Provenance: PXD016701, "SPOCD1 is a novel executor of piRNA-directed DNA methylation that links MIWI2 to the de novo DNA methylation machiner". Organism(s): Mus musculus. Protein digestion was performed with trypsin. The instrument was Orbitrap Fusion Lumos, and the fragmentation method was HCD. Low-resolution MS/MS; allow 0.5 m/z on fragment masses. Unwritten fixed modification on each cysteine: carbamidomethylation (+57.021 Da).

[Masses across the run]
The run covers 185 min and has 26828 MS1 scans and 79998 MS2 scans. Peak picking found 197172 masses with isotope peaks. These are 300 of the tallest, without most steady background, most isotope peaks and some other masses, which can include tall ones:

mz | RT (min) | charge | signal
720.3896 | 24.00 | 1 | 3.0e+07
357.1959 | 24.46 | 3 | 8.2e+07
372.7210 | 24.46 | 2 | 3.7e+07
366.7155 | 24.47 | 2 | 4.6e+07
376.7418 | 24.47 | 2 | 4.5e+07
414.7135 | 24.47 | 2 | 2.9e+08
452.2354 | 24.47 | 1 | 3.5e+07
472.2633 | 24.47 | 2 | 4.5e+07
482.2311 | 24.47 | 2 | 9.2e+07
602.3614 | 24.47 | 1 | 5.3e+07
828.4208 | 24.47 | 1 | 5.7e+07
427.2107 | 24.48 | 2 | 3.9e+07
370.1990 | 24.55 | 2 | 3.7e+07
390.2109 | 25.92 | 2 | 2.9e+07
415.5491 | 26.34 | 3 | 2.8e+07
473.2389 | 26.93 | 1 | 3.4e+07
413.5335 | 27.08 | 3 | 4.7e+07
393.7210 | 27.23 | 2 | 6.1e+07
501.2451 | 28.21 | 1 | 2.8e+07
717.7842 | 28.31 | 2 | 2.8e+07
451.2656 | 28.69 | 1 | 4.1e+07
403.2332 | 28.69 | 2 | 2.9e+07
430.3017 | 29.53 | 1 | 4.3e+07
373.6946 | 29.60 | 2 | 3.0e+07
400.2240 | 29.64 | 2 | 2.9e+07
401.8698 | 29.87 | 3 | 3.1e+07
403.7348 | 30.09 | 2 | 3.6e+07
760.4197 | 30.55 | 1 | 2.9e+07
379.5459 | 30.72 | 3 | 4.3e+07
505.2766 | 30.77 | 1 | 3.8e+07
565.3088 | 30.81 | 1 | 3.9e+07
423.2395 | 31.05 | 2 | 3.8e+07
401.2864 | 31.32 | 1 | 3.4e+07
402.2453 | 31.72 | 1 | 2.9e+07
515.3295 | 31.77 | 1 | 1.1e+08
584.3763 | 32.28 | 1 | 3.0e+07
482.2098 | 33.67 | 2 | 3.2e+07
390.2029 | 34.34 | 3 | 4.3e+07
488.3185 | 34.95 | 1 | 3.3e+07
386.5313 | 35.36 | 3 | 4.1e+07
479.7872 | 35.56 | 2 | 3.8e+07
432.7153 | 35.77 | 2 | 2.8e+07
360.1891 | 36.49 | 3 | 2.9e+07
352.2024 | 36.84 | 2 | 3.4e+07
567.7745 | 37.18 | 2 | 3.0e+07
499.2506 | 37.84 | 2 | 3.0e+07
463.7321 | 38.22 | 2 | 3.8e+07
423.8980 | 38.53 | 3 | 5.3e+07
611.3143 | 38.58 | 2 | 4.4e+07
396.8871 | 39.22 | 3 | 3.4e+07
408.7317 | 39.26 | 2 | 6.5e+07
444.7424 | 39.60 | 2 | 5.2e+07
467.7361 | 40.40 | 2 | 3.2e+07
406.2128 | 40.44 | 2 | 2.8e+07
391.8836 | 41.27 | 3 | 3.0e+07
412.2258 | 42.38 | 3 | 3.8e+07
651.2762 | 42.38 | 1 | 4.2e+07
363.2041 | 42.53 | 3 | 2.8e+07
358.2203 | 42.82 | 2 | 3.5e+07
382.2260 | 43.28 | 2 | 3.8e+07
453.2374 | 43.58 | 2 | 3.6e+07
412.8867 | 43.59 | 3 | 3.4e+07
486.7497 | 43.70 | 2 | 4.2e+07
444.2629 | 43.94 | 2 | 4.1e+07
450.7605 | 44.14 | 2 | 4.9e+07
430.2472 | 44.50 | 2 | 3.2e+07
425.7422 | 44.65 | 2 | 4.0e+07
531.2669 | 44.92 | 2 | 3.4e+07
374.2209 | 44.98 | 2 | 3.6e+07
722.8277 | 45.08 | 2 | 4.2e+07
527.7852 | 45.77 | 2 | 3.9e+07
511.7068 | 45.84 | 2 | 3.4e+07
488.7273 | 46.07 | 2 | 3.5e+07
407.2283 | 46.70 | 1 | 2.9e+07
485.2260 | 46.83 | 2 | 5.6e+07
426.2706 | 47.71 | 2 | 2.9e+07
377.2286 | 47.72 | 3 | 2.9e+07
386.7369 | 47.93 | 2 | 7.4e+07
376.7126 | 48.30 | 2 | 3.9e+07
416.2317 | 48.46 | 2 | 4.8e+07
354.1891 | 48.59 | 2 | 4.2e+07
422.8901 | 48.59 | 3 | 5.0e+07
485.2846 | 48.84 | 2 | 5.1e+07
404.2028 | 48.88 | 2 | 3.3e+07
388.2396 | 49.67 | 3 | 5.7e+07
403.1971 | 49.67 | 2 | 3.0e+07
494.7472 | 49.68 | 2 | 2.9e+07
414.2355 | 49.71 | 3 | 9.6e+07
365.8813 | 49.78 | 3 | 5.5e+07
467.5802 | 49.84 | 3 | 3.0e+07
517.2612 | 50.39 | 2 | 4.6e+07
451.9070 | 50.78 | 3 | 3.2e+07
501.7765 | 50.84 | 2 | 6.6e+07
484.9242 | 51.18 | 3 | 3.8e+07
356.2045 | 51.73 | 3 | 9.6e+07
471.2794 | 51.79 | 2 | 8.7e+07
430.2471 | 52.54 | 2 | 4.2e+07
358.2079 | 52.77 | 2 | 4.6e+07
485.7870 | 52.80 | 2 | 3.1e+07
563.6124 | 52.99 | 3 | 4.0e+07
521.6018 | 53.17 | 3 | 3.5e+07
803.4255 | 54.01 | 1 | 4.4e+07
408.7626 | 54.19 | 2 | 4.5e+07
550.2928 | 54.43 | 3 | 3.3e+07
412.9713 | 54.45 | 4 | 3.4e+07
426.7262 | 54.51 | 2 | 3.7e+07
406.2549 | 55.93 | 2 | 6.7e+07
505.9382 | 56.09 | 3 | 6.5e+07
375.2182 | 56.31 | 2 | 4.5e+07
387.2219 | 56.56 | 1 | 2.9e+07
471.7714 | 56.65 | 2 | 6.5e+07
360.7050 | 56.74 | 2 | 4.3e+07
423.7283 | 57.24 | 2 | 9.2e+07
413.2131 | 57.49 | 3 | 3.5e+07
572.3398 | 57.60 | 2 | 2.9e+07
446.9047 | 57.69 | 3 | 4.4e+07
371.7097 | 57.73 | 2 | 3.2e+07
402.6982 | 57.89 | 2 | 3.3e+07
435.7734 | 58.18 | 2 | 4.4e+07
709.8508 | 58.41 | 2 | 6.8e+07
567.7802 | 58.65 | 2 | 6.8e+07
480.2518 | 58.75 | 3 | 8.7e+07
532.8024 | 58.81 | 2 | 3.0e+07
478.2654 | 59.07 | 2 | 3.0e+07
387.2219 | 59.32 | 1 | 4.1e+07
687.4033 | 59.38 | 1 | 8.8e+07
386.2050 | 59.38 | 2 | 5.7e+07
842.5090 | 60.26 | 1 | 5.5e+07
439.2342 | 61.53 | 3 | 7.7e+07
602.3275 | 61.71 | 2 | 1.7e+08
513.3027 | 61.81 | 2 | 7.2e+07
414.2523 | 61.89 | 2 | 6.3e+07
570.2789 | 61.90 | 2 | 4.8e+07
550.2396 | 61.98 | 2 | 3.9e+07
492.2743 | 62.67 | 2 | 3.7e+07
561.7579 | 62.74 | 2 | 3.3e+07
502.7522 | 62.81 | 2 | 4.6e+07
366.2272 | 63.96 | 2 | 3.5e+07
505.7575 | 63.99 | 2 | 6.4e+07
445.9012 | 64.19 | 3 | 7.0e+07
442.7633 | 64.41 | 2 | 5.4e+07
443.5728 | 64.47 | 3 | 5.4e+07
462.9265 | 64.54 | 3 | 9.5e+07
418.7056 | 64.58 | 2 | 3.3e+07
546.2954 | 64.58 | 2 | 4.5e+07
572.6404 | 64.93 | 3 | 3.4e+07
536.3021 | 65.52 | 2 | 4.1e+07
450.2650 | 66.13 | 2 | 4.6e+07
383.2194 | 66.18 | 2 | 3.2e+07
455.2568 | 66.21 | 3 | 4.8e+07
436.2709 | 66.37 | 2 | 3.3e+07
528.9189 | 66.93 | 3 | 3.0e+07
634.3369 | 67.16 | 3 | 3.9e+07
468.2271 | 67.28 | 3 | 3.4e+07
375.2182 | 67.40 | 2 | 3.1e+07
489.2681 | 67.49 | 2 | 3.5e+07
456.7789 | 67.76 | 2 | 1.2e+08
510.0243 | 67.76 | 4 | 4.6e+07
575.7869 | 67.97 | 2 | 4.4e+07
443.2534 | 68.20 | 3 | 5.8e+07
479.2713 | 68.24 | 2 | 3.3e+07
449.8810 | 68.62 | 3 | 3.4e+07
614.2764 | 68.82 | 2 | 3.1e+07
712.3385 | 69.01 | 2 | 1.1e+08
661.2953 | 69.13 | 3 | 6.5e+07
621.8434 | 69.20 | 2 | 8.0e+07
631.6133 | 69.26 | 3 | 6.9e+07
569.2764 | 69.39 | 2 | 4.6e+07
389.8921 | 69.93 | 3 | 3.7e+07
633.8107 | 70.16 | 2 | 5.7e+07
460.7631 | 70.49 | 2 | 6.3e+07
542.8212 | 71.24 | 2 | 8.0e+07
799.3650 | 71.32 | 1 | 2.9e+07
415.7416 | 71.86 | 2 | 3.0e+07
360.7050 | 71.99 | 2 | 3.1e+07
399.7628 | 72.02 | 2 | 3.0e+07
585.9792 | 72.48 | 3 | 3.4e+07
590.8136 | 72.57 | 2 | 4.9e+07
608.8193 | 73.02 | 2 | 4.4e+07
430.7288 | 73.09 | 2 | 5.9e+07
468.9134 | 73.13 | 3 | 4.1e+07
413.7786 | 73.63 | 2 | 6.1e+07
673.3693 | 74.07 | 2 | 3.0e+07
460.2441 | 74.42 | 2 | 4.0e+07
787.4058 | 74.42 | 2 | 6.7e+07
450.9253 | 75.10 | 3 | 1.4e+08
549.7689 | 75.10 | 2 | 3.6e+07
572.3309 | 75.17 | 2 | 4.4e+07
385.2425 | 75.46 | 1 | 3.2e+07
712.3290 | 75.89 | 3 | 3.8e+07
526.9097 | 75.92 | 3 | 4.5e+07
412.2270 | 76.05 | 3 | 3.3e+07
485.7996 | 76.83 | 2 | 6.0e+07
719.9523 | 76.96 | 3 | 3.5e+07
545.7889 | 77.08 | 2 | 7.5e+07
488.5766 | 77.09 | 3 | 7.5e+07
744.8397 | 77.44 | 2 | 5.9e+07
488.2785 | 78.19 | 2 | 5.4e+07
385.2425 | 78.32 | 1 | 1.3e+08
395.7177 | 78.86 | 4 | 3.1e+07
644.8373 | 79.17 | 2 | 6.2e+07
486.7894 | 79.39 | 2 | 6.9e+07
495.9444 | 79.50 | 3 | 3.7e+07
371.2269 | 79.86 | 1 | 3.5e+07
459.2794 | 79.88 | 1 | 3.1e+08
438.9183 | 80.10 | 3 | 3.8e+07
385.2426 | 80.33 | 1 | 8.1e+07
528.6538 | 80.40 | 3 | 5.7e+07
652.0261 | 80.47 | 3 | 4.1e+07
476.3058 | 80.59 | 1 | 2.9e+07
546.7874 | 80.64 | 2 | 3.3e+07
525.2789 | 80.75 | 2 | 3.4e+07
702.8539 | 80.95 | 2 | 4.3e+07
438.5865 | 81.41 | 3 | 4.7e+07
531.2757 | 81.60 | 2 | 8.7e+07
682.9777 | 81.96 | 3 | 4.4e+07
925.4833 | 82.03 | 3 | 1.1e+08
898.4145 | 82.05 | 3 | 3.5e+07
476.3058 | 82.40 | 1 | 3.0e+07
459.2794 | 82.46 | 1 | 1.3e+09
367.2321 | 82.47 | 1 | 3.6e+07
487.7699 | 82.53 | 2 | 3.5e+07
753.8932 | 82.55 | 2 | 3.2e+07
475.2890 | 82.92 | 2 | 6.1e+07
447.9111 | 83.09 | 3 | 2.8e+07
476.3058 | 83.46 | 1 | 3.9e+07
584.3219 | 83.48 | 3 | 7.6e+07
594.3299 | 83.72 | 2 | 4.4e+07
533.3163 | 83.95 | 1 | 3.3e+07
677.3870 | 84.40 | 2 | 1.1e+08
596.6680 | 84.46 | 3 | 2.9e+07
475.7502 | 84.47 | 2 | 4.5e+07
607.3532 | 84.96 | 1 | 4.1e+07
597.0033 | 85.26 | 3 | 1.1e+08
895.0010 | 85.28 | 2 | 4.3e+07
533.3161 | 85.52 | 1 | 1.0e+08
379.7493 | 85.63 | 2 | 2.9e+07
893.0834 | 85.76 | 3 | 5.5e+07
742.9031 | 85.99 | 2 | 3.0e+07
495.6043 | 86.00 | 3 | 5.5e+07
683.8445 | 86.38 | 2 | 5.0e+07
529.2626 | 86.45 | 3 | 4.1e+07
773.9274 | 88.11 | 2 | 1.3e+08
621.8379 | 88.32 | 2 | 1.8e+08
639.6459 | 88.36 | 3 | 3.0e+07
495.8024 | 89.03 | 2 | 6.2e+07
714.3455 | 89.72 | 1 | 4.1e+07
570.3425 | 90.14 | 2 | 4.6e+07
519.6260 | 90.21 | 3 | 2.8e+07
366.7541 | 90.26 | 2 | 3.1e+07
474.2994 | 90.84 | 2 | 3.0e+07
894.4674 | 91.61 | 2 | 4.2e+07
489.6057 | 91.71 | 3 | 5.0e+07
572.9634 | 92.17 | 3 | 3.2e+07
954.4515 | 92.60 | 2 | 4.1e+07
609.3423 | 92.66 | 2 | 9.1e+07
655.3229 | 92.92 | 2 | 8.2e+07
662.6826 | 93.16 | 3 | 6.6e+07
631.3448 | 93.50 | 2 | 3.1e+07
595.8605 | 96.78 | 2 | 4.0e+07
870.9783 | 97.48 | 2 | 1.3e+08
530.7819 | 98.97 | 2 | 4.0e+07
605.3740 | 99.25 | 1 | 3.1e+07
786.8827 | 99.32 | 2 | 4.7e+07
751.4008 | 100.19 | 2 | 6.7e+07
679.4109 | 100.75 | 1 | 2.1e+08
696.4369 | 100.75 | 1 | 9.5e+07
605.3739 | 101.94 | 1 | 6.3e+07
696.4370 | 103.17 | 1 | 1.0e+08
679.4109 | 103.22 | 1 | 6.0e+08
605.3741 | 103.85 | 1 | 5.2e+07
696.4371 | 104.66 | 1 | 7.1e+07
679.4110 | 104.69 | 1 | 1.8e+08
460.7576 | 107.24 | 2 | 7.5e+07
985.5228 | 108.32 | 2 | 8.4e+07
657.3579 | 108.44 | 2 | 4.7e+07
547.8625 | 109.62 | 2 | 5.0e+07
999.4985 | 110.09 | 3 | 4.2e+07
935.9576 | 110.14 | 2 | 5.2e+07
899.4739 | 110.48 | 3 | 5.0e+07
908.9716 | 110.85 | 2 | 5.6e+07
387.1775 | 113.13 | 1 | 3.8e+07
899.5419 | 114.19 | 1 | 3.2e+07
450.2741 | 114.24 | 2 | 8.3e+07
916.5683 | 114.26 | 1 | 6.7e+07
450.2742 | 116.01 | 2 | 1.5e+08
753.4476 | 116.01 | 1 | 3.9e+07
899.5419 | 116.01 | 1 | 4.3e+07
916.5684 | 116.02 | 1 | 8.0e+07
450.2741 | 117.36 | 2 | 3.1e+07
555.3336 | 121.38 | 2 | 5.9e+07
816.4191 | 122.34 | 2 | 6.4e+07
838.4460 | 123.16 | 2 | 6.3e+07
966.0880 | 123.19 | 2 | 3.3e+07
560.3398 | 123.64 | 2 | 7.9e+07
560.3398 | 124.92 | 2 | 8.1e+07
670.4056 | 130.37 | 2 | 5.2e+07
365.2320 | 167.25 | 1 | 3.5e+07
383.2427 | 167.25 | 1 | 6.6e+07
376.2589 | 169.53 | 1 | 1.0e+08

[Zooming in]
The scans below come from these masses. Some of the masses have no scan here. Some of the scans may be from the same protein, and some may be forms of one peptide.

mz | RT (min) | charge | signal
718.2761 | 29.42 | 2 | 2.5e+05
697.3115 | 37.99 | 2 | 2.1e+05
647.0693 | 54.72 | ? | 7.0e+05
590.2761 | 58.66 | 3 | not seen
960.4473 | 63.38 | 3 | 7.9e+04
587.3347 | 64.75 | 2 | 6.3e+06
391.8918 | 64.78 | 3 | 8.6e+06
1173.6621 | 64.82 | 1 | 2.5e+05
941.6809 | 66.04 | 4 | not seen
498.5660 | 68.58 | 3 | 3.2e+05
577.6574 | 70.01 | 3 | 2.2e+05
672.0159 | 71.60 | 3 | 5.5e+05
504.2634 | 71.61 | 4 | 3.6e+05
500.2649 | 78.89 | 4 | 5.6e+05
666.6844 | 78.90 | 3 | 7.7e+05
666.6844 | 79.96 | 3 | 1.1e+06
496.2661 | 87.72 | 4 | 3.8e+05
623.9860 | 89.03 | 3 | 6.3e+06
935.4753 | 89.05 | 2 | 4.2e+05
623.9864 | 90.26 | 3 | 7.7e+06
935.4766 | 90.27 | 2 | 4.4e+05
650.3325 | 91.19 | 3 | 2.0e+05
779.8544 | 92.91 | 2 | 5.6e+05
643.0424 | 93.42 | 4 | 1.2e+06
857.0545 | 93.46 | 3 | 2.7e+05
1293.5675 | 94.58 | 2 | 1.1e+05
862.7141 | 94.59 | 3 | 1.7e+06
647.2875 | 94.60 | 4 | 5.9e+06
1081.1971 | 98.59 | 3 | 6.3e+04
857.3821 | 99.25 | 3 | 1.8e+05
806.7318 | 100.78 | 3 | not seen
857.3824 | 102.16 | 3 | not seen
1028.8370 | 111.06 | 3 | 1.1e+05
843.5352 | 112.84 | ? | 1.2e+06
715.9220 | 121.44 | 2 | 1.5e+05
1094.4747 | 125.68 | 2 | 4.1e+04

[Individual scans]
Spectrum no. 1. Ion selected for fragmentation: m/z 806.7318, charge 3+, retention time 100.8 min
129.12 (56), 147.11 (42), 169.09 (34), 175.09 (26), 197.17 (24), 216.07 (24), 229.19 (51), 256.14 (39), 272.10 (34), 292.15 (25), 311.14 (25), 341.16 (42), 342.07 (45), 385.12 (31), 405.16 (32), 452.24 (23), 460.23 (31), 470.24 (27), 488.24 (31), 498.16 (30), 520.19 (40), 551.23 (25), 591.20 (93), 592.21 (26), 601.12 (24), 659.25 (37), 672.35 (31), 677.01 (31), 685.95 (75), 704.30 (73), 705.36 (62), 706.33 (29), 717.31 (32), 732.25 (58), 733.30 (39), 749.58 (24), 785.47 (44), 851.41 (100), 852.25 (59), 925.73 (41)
Likeliest peptide: GPTLTVYKESFESQFLADTER (confident)
What each peak is: 175.09 [y1], 256.14 [b3], 405.16 [y3], 452.24 [b5-H2O], 470.24 [b5], 520.19 [y4], 551.23 [b6-H2O], 591.20 [y5], 592.21 [y5 M+1], 677.01 [b12 2+], 704.30 [y6], 732.25 [b7], 851.41 [y7], 852.25 [y7 M+1], 925.73 [y15 2+]

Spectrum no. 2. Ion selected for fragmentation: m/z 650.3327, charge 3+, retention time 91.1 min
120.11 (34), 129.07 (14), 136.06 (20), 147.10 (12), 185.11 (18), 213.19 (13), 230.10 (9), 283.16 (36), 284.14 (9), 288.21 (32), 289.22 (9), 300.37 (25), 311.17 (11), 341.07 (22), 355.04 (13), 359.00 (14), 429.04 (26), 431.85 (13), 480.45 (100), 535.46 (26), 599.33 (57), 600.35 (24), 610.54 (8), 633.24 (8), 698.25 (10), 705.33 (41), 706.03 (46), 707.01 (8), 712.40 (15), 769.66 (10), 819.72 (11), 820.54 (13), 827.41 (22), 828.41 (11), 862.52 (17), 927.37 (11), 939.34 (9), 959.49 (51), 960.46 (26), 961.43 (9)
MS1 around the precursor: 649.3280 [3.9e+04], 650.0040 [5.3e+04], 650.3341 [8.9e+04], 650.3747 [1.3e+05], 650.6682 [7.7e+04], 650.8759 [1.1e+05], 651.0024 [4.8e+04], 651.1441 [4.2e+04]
Likeliest peptide: FYTKPPQ(deam)CVDIPVDLR (tentative)
What each peak is: 120.11 [Imm-F], 136.06 [Imm-Y], 283.16 [a2], 288.21 [y2], 300.37 [y5 2+], 311.17 [b2], 599.33 [y5], 600.35 [y5 M+1], 705.33 [y12 2+], 712.40 [y6], 769.66 [y13 2+], 819.72 [y14 2+], 827.41 [y7], 828.41 [y7 M+1]

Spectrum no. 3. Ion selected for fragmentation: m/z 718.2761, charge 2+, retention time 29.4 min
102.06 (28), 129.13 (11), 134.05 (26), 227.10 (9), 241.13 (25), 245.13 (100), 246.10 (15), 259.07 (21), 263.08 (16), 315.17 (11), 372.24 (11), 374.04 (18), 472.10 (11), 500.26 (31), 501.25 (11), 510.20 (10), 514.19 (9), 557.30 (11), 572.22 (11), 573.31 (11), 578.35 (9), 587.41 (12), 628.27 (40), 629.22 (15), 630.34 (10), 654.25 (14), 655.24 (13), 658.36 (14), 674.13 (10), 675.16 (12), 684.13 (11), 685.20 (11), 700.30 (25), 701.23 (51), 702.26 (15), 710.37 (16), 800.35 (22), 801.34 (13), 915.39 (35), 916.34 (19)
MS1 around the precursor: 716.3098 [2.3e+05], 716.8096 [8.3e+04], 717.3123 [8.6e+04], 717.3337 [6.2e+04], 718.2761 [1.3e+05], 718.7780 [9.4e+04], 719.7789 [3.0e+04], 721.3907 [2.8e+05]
Likeliest peptide: KGQ(deam)GGAGAGDDEEED (fairly confident)
What each peak is: 134.05 [y1], 245.13 [y2-H2O], 263.08 [y2], 315.17 [b3], 372.24 [b4], 500.26 [b6], 501.25 [b6 M+1], 557.30 [b7], 587.41 [b13 2+], 628.27 [b8], 629.22 [b8 M+1], 685.20 [b9], 800.35 [b10], 801.34 [b10 M+1], 915.39 [b11], 916.34 [b11 M+1]

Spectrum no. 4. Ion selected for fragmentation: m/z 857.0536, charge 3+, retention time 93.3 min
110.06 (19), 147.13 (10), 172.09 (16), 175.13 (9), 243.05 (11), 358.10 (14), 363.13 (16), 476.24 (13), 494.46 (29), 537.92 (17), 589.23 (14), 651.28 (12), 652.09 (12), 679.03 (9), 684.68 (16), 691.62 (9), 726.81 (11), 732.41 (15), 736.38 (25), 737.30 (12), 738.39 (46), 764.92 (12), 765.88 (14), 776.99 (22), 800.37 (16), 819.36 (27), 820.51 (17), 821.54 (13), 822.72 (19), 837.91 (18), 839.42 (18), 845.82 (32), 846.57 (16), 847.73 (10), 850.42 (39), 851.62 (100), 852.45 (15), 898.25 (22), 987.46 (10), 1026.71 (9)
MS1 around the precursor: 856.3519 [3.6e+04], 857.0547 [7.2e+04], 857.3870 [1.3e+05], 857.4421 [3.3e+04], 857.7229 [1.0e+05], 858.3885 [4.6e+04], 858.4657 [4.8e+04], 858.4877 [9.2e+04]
Likeliest peptide: NGADCPCHQLDNLSHNFLIMGR (confident)
What each peak is: 110.06 [Imm-H], 172.09 [b2], 175.13 [y1], 243.05 [b3], 358.10 [b4], 363.13 [y3], 476.24 [y4], 494.46 [y8 2+], 537.92 [y9 2+], 589.23 [y5], 651.28 [y11 2+], 684.68 [y17 3+], 691.62 [b12 2+], 736.38 [y6], 737.30 [y6 M+1], 738.39 [y18 3+], 765.88 [y13 2+], 850.42 [y7], 898.25 [y15 2+], 987.46 [y8], 1026.71 [y17 2+]

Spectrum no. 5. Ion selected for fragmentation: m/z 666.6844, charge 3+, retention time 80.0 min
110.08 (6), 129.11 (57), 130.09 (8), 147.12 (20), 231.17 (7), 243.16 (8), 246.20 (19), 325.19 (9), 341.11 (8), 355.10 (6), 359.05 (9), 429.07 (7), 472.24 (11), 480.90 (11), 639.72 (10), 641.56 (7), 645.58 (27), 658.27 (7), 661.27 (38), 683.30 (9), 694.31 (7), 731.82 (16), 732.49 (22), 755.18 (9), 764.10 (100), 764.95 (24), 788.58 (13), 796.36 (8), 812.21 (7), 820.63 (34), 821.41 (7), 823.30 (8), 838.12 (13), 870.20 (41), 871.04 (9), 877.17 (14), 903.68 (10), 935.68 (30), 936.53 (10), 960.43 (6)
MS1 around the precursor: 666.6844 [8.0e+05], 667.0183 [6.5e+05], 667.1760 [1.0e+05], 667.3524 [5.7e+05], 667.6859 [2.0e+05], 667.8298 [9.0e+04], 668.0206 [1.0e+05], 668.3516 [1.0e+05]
Likeliest peptide: KMVLPNLLEHETM(ox)AEVK (confident)
What each peak is: 110.08 [Imm-H], 129.11 [y1-H2O], 147.12 [y1], 243.16 [b2-NH3], 246.20 [y2], 341.11 [b3-H2O], 359.05 [b3], 429.07 [y4-NH3], 472.24 [b4], 480.90 [y8 2+], 658.27 [y11 2+], 683.30 [b6], 694.31 [y6], 764.10 [y13 2+], 796.36 [b7], 820.63 [y14 2+], 823.30 [y7], 870.20 [y15 2+], 877.17 [b15 2+], 935.68 [y16 2+], 960.43 [y8]

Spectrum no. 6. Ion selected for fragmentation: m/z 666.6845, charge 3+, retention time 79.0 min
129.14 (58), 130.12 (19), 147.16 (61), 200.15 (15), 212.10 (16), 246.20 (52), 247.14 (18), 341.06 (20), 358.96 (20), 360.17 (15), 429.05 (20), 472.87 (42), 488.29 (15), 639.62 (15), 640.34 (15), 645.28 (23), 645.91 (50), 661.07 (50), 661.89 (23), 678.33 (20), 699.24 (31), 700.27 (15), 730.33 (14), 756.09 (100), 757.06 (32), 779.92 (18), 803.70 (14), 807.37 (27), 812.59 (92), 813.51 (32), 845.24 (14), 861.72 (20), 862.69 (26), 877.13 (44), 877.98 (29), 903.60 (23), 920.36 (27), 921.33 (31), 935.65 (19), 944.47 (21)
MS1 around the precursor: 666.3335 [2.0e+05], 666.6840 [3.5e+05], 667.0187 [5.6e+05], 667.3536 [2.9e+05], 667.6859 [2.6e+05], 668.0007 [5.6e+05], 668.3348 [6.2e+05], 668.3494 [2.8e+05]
Same precursor as scan 5. A modification may sit on another residue here, which would move the fragments between the two sites. Recurring here: scan 5's b15 2+, y1, y2 and y16 2+.
Likeliest peptide: KM(ox)VLPNLLEHETMAEVK (confident)
What each peak is: 129.14 [y1-H2O], 147.16 [y1], 246.20 [y2], 472.87 [y8 2+], 488.29 [b4], 678.33 [y6], 756.09 [y13 2+], 807.37 [y7], 812.59 [y14 2+ or b14 2+], 877.13 [b15 2+], 935.65 [y16 2+], 944.47 [y8]

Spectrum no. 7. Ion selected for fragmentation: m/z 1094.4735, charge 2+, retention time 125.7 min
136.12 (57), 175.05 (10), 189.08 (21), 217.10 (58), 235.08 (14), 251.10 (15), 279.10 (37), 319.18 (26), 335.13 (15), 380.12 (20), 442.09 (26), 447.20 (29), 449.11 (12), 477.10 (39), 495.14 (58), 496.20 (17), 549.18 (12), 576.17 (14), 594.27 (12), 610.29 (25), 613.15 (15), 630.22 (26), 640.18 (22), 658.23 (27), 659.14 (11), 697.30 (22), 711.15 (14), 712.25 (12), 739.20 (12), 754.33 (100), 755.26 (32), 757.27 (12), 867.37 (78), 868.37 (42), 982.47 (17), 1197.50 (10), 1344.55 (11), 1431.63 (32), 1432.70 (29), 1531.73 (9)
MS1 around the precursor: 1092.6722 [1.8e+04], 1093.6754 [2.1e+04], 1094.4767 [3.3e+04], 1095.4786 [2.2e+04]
Likeliest peptide: SEYDYVSFQSDIGSYQSGR (confident)
What each peak is: 136.12 [Imm-Y], 175.05 [y1], 189.08 [a2], 217.10 [b2], 319.18 [y3], 380.12 [b3], 447.20 [y4], 477.10 [b4-H2O], 495.14 [b4], 496.20 [b4 M+1], 610.29 [y5], 630.22 [a5], 640.18 [b5-H2O], 658.23 [b5], 659.14 [b5 M+1], 697.30 [y6], 739.20 [b6-H2O], 754.33 [y7], 755.26 [y7 M+1], 757.27 [b6], 867.37 [y8], 868.37 [y8 M+1], 982.47 [y9], 1197.50 [y11], 1344.55 [y12], 1431.63 [y13], 1432.70 [y13 M+1]

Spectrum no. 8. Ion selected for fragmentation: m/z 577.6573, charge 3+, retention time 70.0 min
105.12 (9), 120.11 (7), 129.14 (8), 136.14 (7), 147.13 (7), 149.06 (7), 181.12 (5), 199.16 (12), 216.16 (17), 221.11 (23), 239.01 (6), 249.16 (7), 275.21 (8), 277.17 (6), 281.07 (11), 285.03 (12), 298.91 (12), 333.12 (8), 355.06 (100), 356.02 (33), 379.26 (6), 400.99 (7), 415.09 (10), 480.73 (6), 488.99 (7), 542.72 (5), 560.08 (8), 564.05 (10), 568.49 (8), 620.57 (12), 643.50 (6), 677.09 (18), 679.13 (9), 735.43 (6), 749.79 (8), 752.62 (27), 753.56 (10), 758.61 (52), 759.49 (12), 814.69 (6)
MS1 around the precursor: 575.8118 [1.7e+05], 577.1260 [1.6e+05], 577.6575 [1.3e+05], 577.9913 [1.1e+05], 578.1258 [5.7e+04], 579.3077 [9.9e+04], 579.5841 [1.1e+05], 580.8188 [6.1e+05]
Likeliest peptide: SQYLLTAIHKWDKK (fairly confident)
What each peak is: 129.14 [y1-H2O], 136.14 [Imm-Y], 147.13 [y1], 199.16 [b2-NH3], 216.16 [b2], 275.21 [y2], 379.26 [b3], 564.05 [y9 2+], 620.57 [y10 2+], 677.09 [y11 2+], 758.61 [y12 2+]

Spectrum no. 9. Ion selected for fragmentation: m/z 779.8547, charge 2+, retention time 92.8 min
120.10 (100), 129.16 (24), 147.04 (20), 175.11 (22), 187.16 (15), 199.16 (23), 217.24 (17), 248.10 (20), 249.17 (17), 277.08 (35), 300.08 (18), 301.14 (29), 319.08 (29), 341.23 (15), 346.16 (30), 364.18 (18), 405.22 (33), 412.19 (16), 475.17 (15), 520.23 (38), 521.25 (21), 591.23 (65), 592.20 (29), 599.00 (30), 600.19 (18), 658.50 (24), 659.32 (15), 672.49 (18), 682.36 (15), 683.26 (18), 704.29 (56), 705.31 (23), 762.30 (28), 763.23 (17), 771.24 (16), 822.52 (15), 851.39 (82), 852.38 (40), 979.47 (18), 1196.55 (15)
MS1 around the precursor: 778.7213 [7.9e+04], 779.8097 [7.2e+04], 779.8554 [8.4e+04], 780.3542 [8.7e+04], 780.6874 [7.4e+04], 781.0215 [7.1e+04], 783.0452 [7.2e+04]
Compared with scan 1, the neutral mass is about 859.48 Da lighter. The peaks in common include that scan's y1, y3, y4, y5, y6 and y7.
Likeliest peptide: ESFESQFLADTER (confident)
What each peak is: 120.10 [Imm-F], 175.11 [y1], 199.16 [b2-H2O], 217.24 [b2], 346.16 [b3-H2O], 364.18 [b3], 405.22 [y3], 475.17 [b4-H2O], 520.23 [y4], 591.23 [y5], 592.20 [y5 M+1], 704.29 [y6], 705.31 [y6 M+1], 851.39 [y7], 852.38 [y7 M+1], 979.47 [y8]

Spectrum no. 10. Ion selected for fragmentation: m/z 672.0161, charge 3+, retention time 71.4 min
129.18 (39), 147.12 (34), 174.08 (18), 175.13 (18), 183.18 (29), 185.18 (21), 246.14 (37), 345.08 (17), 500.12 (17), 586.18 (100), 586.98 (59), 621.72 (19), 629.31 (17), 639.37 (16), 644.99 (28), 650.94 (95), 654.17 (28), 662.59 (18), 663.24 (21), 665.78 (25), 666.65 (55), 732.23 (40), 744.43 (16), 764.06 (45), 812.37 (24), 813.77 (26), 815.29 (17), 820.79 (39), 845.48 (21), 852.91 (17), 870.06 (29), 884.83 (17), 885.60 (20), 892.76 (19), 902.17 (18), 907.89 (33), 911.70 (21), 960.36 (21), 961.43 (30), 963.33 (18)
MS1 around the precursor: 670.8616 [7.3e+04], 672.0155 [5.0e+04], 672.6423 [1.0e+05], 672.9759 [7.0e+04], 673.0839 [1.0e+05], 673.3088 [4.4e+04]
Relative to scan 6, the neutral mass is about 15.99 Da heavier. Recurring here: scan 6's y1 and y2. Moved by the same mass, divided by the ion's charge: that scan's b15 2+ to 884.83, y8 to 960.36, y13 2+ to 764.06.
Likeliest peptide: KM(ox)VLPNLLEHETM(ox)AEVK (fairly confident)
What each peak is: 129.18 [y1-H2O], 147.12 [y1], 246.14 [y2], 629.31 [y16 3+], 764.06 [y13 2+], 812.37 [b7], 820.79 [y14 2+ or b14 2+], 870.06 [y15 2+], 884.83 [b15 2+], 960.36 [y8]

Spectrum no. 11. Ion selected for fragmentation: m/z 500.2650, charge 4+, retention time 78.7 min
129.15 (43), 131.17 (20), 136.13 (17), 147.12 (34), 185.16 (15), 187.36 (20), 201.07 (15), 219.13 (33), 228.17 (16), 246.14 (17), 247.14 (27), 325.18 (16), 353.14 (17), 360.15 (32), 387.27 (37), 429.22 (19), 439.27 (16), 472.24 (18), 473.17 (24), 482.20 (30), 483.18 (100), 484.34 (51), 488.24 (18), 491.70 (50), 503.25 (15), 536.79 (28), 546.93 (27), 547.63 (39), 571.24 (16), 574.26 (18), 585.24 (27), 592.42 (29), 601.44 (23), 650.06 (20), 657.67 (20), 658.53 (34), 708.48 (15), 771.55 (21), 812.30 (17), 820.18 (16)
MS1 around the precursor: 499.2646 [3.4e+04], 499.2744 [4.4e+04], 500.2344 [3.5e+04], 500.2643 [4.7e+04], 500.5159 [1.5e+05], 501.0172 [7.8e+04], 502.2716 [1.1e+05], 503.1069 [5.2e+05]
Likeliest peptide: unassigned

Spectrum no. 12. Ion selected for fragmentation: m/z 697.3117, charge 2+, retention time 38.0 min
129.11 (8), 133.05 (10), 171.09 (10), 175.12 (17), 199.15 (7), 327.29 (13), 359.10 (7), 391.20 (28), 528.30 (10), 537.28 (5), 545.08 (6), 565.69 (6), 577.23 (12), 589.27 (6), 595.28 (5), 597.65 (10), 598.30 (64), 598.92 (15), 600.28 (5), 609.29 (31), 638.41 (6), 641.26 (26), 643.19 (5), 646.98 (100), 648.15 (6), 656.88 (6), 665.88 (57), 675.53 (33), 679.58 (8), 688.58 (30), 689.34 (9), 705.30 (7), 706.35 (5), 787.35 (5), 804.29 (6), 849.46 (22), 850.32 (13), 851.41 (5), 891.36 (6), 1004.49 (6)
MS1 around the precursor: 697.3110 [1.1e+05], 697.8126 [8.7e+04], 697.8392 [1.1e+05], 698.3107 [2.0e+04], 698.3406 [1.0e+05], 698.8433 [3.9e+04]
Likeliest peptide: TPCGEGSKTWDR (confident)
What each peak is: 171.09 [a2], 175.12 [y1], 199.15 [b2], 359.10 [b3], 545.08 [b5], 577.23 [y4], 589.27 [y10-H2O 2+], 598.30 [y10 2+], 646.98 [y11 2+], 688.58 [prec-H2O 2+], 705.30 [y5], 849.46 [y7], 850.32 [y7 M+1]

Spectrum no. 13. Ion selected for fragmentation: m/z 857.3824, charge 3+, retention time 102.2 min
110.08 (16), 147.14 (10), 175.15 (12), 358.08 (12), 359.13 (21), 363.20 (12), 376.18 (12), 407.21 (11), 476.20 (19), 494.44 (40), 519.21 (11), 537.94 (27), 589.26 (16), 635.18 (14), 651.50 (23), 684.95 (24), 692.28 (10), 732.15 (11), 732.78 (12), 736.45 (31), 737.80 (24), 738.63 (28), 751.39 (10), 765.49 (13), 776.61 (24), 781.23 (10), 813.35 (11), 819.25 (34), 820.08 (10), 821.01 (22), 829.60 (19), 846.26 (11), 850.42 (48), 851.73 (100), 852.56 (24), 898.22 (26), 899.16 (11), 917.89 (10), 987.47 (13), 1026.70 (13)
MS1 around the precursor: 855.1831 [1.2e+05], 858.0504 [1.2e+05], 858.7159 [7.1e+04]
Relative to scan 4, this peptide measures about 0.99 Da heavier. The peaks in common include scan 4's y8, y8 2+, y9 2+, y11 2+, y13 2+, y15 2+, y17 2+ and y17 3+.
Likeliest peptide: N(deam)GADCPCHQLDNLSHNFLIMGR (fairly confident)
What each peak is: 110.08 [Imm-H], 175.15 [y1], 359.13 [b4], 363.20 [y3], 476.20 [y4], 494.44 [y8 2+], 519.21 [b5], 537.94 [y9 2+], 589.26 [y5], 635.18 [b11 2+], 651.50 [y11 2+], 684.95 [y17 3+], 692.28 [b12 2+], 736.45 [y6], 765.49 [y13 2+], 776.61 [y19 3+], 819.25 [y21 3+], 829.60 [y14 2+], 850.42 [y7], 898.22 [y15 2+], 917.89 [b16 2+], 987.47 [y8], 1026.70 [y17 2+]

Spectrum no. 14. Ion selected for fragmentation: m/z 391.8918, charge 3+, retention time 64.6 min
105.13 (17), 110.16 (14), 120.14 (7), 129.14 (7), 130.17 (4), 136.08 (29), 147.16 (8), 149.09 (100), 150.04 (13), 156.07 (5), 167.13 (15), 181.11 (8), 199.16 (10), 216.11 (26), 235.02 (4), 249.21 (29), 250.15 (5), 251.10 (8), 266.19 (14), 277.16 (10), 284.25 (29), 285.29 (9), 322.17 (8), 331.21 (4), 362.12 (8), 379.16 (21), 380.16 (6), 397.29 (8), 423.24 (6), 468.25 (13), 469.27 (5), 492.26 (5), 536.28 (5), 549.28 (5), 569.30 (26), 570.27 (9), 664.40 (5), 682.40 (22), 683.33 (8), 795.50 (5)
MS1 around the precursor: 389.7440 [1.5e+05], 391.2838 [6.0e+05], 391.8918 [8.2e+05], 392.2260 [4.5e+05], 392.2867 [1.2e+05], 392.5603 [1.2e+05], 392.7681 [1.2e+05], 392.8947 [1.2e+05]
Compared with scan 8, this peptide measures about 557.30 Da lighter. Shared peaks include scan 8's b2, b3 and y1.
Likeliest peptide: SQYLLTAIHK (confident)
What each peak is: 110.16 [Imm-H], 129.14 [y1-H2O], 136.08 [Imm-Y], 147.16 [y1], 199.16 [y3 2+ or b2-NH3], 216.11 [b2], 266.19 [y2-H2O or y7 3+], 284.25 [y2], 362.12 [b3-NH3], 379.16 [b3], 380.16 [b3 M+1], 397.29 [y3], 468.25 [y4], 469.27 [y4 M+1], 492.26 [b4], 569.30 [y5], 570.27 [y5 M+1], 664.40 [y6-H2O], 682.40 [y6], 683.33 [y6 M+1], 795.50 [y7]

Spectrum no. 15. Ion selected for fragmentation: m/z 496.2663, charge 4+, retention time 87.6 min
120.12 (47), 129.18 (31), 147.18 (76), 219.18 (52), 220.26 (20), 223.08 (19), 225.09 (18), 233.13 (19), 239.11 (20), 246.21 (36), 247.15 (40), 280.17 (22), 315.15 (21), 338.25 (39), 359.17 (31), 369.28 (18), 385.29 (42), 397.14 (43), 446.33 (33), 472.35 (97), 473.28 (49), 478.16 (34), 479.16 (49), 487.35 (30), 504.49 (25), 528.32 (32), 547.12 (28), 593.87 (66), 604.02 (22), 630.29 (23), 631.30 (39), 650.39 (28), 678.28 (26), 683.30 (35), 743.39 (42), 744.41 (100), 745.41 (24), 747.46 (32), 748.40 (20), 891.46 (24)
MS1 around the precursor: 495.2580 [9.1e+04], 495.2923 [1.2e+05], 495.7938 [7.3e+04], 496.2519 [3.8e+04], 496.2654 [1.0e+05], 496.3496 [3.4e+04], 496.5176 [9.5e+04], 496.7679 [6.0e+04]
Against scan 5, this peptide measures about 16.00 Da lighter. Recurring here: scan 5's b3, b4, b6, y1 and y2. Moved by the same mass, divided by the ion's charge: that scan's y6 to 678.28, y11 2+ to 650.39.
Likeliest peptide: KMVLPNLLEHETMAEVK (confident)
What each peak is: 129.18 [y1-H2O], 147.18 [y1], 246.21 [y2], 359.17 [b3], 446.33 [y4], 472.35 [b4], 504.49 [y13 3+], 593.87 [y10 2+], 650.39 [y11 2+], 678.28 [y6], 683.30 [b6]

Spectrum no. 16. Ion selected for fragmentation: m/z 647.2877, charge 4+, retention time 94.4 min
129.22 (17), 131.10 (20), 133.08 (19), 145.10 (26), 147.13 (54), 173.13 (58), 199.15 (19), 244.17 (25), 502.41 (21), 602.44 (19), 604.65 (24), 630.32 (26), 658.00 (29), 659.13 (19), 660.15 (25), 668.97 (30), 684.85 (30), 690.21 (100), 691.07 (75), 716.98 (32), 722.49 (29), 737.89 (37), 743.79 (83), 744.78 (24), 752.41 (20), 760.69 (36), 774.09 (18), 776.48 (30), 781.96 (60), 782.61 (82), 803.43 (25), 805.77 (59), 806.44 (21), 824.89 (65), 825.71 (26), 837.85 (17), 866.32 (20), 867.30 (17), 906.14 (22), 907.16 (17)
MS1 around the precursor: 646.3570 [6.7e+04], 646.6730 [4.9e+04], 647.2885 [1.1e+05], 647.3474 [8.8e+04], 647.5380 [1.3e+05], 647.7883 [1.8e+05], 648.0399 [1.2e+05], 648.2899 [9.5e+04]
Compared with scan 13, this peptide measures about 16.00 Da heavier. Moved by the same mass, divided by the ion's charge: that scan's y6 to 752.41, y7 to 866.32, y8 2+ to 502.41, y14 2+ to 837.85, y15 2+ to 906.14.
Likeliest peptide: N(deam)GADCPCHQLDNLSHNFLIM(ox)GR (fairly confident)
What each peak is: 145.10 [a2], 173.13 [b2], 244.17 [b3], 502.41 [y8 2+], 602.44 [y10 2+], 604.65 [y15 3+], 658.00 [y16 3+], 690.21 [y17 3+], 716.98 [y12 2+], 743.79 [y18 3+], 752.41 [y6], 776.48 [b7], 781.96 [y19 3+], 805.77 [y20 3+], 837.85 [y14 2+], 866.32 [y7], 906.14 [y15 2+]

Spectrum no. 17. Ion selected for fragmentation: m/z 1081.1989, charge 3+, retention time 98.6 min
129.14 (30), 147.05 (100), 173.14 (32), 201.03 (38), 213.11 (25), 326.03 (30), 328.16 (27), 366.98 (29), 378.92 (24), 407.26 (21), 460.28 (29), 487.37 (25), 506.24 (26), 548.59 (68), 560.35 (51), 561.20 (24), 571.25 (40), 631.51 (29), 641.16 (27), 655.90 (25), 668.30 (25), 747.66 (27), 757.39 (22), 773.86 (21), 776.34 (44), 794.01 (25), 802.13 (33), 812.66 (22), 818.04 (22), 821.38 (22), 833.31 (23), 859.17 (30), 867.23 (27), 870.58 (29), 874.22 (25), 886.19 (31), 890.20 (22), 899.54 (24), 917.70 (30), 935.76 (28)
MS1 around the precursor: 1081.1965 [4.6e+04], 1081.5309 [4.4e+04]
Likeliest peptide: unidentified

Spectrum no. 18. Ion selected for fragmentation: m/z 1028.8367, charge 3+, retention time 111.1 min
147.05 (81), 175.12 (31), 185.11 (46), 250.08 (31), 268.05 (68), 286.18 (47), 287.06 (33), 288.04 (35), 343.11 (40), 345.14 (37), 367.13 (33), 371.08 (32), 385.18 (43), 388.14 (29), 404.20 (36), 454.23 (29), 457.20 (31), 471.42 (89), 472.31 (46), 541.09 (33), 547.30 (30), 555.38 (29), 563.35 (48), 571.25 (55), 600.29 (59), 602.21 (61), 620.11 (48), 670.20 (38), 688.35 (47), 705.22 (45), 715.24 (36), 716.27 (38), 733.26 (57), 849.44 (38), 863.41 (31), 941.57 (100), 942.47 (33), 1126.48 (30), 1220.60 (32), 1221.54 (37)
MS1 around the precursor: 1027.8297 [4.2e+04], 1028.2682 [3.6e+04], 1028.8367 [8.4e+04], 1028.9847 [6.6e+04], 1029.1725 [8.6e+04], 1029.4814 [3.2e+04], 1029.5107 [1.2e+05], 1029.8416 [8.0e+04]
Likeliest peptide: DTSSNDINGGVEPTPSTVSTPSPSADLLGLR (fairly confident)
What each peak is: 175.12 [y1], 288.04 [y2], 345.14 [y3], 471.42 [y9 2+], 563.35 [y11 2+], 571.25 [y5], 620.11 [b6], 733.26 [b7], 849.44 [y17 2+], 941.57 [y9], 942.47 [y9 M+1]

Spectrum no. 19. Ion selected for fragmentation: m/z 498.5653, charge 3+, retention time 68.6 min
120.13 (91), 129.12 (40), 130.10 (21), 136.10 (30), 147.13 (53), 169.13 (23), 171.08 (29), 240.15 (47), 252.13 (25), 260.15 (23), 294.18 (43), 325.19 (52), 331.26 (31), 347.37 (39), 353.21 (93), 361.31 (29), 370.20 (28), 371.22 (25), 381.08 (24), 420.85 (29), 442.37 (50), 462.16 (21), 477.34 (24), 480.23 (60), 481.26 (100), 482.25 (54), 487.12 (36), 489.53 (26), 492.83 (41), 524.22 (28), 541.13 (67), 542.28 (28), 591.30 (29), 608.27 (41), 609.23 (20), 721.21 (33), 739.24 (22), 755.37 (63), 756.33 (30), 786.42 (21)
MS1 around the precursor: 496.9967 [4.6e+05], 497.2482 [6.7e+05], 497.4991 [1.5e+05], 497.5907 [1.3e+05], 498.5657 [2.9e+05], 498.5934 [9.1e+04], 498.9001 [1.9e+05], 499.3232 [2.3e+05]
Likeliest peptide: NHECPTFQSVFK (confident)
What each peak is: 120.13 [Imm-F], 129.12 [y1-H2O], 147.13 [y1], 252.13 [b2], 294.18 [y2], 353.21 [a3], 361.31 [b6-H2O 2+], 370.20 [b6 2+], 381.08 [b3], 462.16 [y4-H2O], 477.34 [y8 2+], 480.23 [y4], 492.83 [prec-H2O 3+], 541.13 [b4], 542.28 [b4 M+1], 591.30 [y5-NH3], 608.27 [y5], 609.23 [y5 M+1], 739.24 [b6], 755.37 [y6], 756.33 [y6 M+1]

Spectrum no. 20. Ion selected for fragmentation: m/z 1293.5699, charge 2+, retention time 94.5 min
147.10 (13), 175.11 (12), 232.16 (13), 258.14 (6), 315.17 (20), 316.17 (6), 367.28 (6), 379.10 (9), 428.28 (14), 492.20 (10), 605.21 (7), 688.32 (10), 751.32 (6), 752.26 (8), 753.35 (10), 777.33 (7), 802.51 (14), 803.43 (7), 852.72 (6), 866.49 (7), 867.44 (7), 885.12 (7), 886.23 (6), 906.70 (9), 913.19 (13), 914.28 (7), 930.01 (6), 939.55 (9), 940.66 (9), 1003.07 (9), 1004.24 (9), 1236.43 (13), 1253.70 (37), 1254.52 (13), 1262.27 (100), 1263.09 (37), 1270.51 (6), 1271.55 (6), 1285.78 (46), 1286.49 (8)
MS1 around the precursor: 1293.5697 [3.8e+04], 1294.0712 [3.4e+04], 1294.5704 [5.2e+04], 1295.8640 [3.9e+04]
Compared with scan 13, this peptide measures about 16.00 Da heavier. The peaks in common include that scan's y1. Moved by the same mass: that scan's y3 to 379.10, y4 to 492.20, y5 to 605.21, y6 to 752.26, y7 to 866.49.
Likeliest peptide: N(deam)GADCPCHQLDNLSHNFLIM(ox)GR (tentative) or NGADCPCHQLDNLSHN(deam)FLIM(ox)GR (doubtful)
What each peak is for the leading candidate: 175.11 [y1], 232.16 [y2], 379.10 [y3], 492.20 [y4], 605.21 [y5], 752.26 [y6], 866.49 [y7], 885.12 [a8], 913.19 [b8], 914.28 [b8 M+1], 1236.43 [y21 2+]

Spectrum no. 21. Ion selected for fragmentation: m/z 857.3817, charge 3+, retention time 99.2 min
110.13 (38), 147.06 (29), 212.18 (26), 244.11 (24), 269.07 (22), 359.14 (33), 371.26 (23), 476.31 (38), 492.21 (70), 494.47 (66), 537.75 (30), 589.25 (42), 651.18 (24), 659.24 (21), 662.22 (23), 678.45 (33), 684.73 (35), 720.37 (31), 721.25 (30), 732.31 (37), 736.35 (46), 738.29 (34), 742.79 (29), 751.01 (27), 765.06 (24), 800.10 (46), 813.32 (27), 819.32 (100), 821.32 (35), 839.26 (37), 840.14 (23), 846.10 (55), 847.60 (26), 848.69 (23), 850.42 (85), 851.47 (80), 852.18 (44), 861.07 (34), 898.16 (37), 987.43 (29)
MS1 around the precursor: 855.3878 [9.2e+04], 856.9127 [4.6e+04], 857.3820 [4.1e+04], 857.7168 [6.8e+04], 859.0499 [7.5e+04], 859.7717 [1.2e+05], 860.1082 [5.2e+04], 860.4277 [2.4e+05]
Same precursor as scan 13, but 3 min earlier. Recurring here: that scan's y7, y8, y8 2+, y9 2+, y11 2+, y15 2+, y17 3+ and y21 3+.
Likeliest peptide: N(deam)GADCPCHQLDNLSHNFLIMGR (fairly confident)
What each peak is: 110.13 [Imm-H], 244.11 [b3], 359.14 [b4], 476.31 [y4], 494.47 [y8 2+], 537.75 [y9 2+], 589.25 [y5], 651.18 [y11 2+], 684.73 [y17 3+], 736.35 [y6], 738.29 [y18 3+], 800.10 [y20 3+], 819.32 [y21 3+], 850.42 [y7], 861.07 [b15 2+], 898.16 [y15 2+], 987.43 [y8]

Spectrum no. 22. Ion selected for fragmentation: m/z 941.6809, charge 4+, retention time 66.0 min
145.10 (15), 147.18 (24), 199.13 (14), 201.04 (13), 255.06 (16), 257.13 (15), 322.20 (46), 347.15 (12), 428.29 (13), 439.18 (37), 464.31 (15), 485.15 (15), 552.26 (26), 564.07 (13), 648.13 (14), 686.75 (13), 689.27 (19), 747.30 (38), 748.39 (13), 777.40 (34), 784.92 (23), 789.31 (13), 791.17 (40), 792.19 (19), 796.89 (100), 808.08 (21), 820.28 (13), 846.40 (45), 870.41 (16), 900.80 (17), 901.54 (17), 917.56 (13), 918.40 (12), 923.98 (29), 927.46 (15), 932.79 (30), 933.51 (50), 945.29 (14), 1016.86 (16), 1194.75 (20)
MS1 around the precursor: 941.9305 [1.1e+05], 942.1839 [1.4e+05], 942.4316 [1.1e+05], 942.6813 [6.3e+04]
Likeliest peptide: DKADFAVVAGDEASPTTGGSSGENEGTAGSAGPCKGPPSK (fairly confident)
What each peak is: 147.18 [y1], 428.29 [y4], 464.31 [y9 2+], 485.15 [y5], 648.13 [b6], 689.27 [b14 2+], 747.30 [b7], 748.39 [b7 M+1], 796.89 [y26 3+], 808.08 [y17 2+], 846.40 [b8], 870.41 [y8], 900.80 [y19 2+], 917.56 [b9], 927.46 [y9], 1016.86 [y22 2+], 1194.75 [y26 2+]

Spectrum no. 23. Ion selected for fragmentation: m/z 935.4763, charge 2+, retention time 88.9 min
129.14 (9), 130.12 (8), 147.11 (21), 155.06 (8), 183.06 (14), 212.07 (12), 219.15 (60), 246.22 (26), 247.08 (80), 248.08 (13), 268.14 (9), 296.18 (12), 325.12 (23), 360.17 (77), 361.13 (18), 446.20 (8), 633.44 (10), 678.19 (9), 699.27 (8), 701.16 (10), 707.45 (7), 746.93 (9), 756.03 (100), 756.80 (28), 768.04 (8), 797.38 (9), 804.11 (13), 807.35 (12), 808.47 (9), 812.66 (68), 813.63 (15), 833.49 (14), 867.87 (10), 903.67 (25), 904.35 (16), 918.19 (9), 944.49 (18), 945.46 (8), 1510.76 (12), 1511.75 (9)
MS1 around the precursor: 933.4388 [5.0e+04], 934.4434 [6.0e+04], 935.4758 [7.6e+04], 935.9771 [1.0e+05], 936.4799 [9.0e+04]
Relative to scan 6, this peptide measures about 128.09 Da lighter. Shared peaks include scan 6's y1, y2, y7, y8 and y13 2+. Moved by the same mass: scan 6's b4 to 360.17 (b3 here).
Likeliest peptide: M(ox)VLPNLLEHETMAEVK (confident)
What each peak is: 129.14 [y1-H2O], 147.11 [y1], 219.15 [a2], 246.22 [y2], 247.08 [b2], 360.17 [b3], 361.13 [b3 M+1], 446.20 [y4], 707.45 [y12 2+], 746.93 [y13-H2O 2+], 756.03 [y13 2+], 797.38 [b7], 807.35 [y7], 812.66 [y14 2+], 944.49 [y8], 945.46 [y8 M+1], 1510.76 [y13], 1511.75 [y13 M+1]

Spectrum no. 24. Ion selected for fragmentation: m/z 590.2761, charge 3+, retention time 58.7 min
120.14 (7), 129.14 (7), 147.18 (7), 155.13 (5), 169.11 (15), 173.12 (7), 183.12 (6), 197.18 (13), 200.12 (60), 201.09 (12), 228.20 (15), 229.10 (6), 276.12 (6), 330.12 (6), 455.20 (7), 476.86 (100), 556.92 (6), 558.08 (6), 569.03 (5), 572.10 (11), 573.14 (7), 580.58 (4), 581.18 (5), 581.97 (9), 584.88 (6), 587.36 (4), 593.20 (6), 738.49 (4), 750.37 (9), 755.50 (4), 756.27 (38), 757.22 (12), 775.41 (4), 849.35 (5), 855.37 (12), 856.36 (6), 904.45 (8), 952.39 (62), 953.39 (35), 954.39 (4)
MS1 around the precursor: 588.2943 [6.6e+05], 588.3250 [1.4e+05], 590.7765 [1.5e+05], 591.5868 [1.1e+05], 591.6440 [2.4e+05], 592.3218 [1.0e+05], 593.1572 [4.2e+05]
Compared with scan 19, the neutral mass is about 275.13 Da heavier. Recurring here: that scan's y1, y6 and y8 2+.
Likeliest peptide: M(ox)KNHECPTFQSVFK (confident)
What each peak is: 129.14 [y1-H2O], 147.18 [y1], 197.18 [y3 2+], 476.86 [y8 2+], 572.10 [b9-H2O 2+], 581.18 [b9 2+], 755.50 [y6]

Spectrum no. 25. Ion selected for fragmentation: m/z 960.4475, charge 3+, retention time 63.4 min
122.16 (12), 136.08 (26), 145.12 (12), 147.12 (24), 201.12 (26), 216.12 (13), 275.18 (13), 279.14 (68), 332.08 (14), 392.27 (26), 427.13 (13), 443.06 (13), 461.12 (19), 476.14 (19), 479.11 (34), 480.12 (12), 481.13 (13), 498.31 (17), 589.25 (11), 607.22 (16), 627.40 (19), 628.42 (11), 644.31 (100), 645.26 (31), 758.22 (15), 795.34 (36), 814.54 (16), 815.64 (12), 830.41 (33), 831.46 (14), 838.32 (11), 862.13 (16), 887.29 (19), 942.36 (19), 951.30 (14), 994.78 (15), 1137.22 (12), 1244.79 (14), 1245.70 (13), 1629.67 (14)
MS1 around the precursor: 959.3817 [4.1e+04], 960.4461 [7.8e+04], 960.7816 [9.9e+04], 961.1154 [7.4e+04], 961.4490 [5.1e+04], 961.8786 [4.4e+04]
Likeliest peptide: YDLSQPTSSQGEEERQVDSVPSQNAK (fairly confident)
What each peak is: 136.08 [Imm-Y], 147.12 [y1], 201.12 [y2-NH3], 279.14 [b2], 332.08 [y3], 392.27 [b3], 443.06 [y4-NH3], 461.12 [b4-H2O], 479.11 [b4], 480.12 [b4 M+1], 589.25 [b5-H2O], 607.22 [b5], 627.40 [y6-NH3], 644.31 [y6], 645.26 [y6 M+1], 795.34 [y22-H2O 3+], 830.41 [y8], 831.46 [y8 M+1], 887.29 [y16 2+], 951.30 [y17 2+ or a9], 994.78 [y18 2+], 1137.22 [y21 2+], 1244.79 [y23 2+]

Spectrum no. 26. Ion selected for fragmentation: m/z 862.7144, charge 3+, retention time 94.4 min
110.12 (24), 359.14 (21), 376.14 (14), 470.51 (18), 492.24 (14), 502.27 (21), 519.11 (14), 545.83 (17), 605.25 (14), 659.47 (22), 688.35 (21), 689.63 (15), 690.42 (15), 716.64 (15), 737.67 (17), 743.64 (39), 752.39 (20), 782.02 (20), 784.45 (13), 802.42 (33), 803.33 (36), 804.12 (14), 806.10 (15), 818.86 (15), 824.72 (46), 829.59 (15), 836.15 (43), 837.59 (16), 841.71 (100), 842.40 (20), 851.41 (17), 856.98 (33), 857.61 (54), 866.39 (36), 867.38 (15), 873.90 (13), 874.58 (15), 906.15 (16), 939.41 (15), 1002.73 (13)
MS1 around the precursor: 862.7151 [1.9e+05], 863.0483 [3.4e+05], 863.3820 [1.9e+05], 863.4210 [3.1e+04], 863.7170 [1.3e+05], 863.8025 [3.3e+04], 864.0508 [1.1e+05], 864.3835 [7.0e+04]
Same neutral mass as scan 16, at another charge and at about the same time. Shared peaks include that scan's y6, y7, y12 2+, y14 2+, y15 2+, y18 3+ and y19 3+.
Likeliest peptide: N(deam)GADCPCHQLDNLSHNFLIM(ox)GR (fairly confident)
What each peak is: 110.12 [Imm-H], 359.14 [b4], 492.24 [y4], 502.27 [y8 2+ or b5-NH3], 519.11 [b5], 545.83 [y9 2+], 605.25 [y5], 659.47 [y11 2+], 716.64 [y12 2+], 743.64 [y18 3+], 752.39 [y6], 782.02 [y19 3+], 824.72 [y21 3+], 837.59 [y14 2+], 856.98 [prec-H2O 3+], 866.39 [y7], 867.38 [y7 M+1], 906.15 [y15 2+]

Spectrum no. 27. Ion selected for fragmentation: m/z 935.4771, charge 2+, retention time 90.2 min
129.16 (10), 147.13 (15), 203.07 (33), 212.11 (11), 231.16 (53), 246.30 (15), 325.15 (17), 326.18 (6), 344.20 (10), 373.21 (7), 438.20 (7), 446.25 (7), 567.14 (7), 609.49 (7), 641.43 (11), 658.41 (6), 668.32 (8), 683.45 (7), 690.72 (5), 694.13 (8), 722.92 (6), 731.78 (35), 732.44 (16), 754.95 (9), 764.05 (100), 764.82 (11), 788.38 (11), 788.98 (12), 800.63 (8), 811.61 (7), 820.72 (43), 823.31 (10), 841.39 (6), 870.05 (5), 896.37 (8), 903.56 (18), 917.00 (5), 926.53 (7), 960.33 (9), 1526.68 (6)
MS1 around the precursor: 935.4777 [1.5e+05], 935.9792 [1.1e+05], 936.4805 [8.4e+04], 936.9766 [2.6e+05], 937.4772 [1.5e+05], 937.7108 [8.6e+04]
Same precursor as scan 23. A modification may sit on another residue here, which would move the fragments between the two sites. The peaks in common include that scan's y1, y2 and y4.
Likeliest peptide: MVLPNLLEHETM(ox)AEVK (confident)
What each peak is: 129.16 [y1-H2O], 147.13 [y1], 203.07 [a2], 231.16 [b2], 246.30 [y2], 344.20 [b3], 446.25 [y4], 658.41 [y11 2+], 668.32 [b6], 694.13 [y6], 754.95 [y13-H2O 2+], 764.05 [y13 2+], 811.61 [y14-H2O 2+], 820.72 [y14 2+], 823.31 [y7], 870.05 [y15 2+], 926.53 [prec-H2O 2+], 960.33 [y8], 1526.68 [y13]

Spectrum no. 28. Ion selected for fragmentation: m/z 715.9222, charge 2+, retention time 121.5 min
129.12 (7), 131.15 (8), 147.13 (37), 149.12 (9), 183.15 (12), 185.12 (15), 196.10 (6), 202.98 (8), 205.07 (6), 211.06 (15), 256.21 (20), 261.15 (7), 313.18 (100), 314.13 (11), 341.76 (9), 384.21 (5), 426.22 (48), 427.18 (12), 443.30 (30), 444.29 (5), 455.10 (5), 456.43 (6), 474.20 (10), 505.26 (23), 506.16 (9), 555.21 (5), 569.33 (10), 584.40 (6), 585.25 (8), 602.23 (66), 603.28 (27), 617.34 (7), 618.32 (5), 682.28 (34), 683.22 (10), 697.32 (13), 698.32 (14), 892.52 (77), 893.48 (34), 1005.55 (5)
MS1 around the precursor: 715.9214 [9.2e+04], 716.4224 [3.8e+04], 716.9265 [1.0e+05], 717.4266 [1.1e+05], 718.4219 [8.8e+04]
Likeliest peptide: (ac)-AAAGLLPLPAAPQAK (confident)
What each peak is: 129.12 [y1-H2O], 147.13 [y1], 185.12 [b2], 256.21 [b3], 313.18 [b4], 341.76 [y7 2+], 426.22 [b5], 427.18 [b5 M+1], 443.30 [y4], 444.29 [y4 M+1], 585.25 [y6], 682.28 [y7], 683.22 [y7 M+1], 892.52 [y9], 893.48 [y9 M+1], 1005.55 [y10]

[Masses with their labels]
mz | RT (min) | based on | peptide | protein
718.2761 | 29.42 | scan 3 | KGQ(deam)GGAGAGDDEEED | Rps9
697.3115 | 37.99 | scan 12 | TPCGEGSKTWDR | Rps20
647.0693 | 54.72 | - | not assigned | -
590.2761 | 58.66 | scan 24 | M(ox)KNHECPTFQSVFK | Sfrp1
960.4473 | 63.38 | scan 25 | YDLSQPTSSQGEEERQVDSVPSQNAK | Ccdc80
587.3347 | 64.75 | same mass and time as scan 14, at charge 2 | SQYLLTAIHK | Sfrp1
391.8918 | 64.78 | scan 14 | SQYLLTAIHK | Sfrp1
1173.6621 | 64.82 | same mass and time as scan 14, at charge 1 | SQYLLTAIHK | Sfrp1
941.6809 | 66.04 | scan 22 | DKADFAVVAGDEASPTTGGSSGENEGTAGSAGPCKGPPSK | Lig3
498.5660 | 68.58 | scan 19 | NHECPTFQSVFK | Sfrp1
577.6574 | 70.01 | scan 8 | SQYLLTAIHKWDKK | Sfrp1
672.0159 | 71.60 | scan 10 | KM(ox)VLPNLLEHETM(ox)AEVK | Sfrp1
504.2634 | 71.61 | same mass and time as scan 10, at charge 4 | KM(ox)VLPNLLEHETM(ox)AEVK | Sfrp1
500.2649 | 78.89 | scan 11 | not assigned | -
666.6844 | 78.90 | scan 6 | KM(ox)VLPNLLEHETMAEVK | Sfrp1
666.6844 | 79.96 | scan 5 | KMVLPNLLEHETM(ox)AEVK | Sfrp1
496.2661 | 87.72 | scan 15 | KMVLPNLLEHETMAEVK | Sfrp1
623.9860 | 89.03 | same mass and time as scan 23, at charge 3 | M(ox)VLPNLLEHETMAEVK | Sfrp1
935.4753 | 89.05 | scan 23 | M(ox)VLPNLLEHETMAEVK | Sfrp1
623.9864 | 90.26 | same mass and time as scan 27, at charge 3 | MVLPNLLEHETM(ox)AEVK | Sfrp1
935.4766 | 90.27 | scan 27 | MVLPNLLEHETM(ox)AEVK | Sfrp1
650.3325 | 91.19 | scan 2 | FYTKPPQ(deam)CVDIPVDLR (uncertain) | Sfrp1, if the peptide is right
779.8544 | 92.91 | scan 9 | ESFESQFLADTER | Cul1
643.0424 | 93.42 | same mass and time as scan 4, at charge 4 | NGADCPCHQLDNLSHNFLIMGR | Sfrp1
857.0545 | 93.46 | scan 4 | NGADCPCHQLDNLSHNFLIMGR | Sfrp1
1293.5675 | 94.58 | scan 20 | N(deam)GADCPCHQLDNLSHNFLIM(ox)GR (uncertain) | Sfrp1, if the peptide is right
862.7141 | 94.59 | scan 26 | N(deam)GADCPCHQLDNLSHNFLIM(ox)GR | Sfrp1
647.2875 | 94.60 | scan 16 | N(deam)GADCPCHQLDNLSHNFLIM(ox)GR | Sfrp1
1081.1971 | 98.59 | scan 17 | not assigned | -
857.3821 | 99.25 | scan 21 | N(deam)GADCPCHQLDNLSHNFLIMGR | Sfrp1
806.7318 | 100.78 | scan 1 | GPTLTVYKESFESQFLADTER | Cul1
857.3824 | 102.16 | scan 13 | N(deam)GADCPCHQLDNLSHNFLIMGR | Sfrp1
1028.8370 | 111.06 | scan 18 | DTSSNDINGGVEPTPSTVSTPSPSADLLGLR | Ap2a1
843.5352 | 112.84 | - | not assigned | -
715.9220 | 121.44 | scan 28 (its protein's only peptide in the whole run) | (ac)-AAAGLLPLPAAPQAK | Znf250 (rests on one peptide)
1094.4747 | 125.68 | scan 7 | SEYDYVSFQSDIGSYQSGR | Sfrp1

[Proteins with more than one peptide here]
- Scans 1 and 9: 2 peptides of Cullin-1 (Cul1, Q9WTX6). These scans cover residues 222-242 of its 776 residues.
- Scans 4, 5, 6, 7, 8, 10, 13, 14, 15, 16, 19, 21, 23, 24, 26 and 27: 8 peptides of Secreted frizzled-related protein 1 (Sfrp1, Q8C4U3). These scans cover residues 32-50, 75-91, 252-273, 277-290 and 301-314 of its 314 residues. Scans 2 and 20 may belong here too.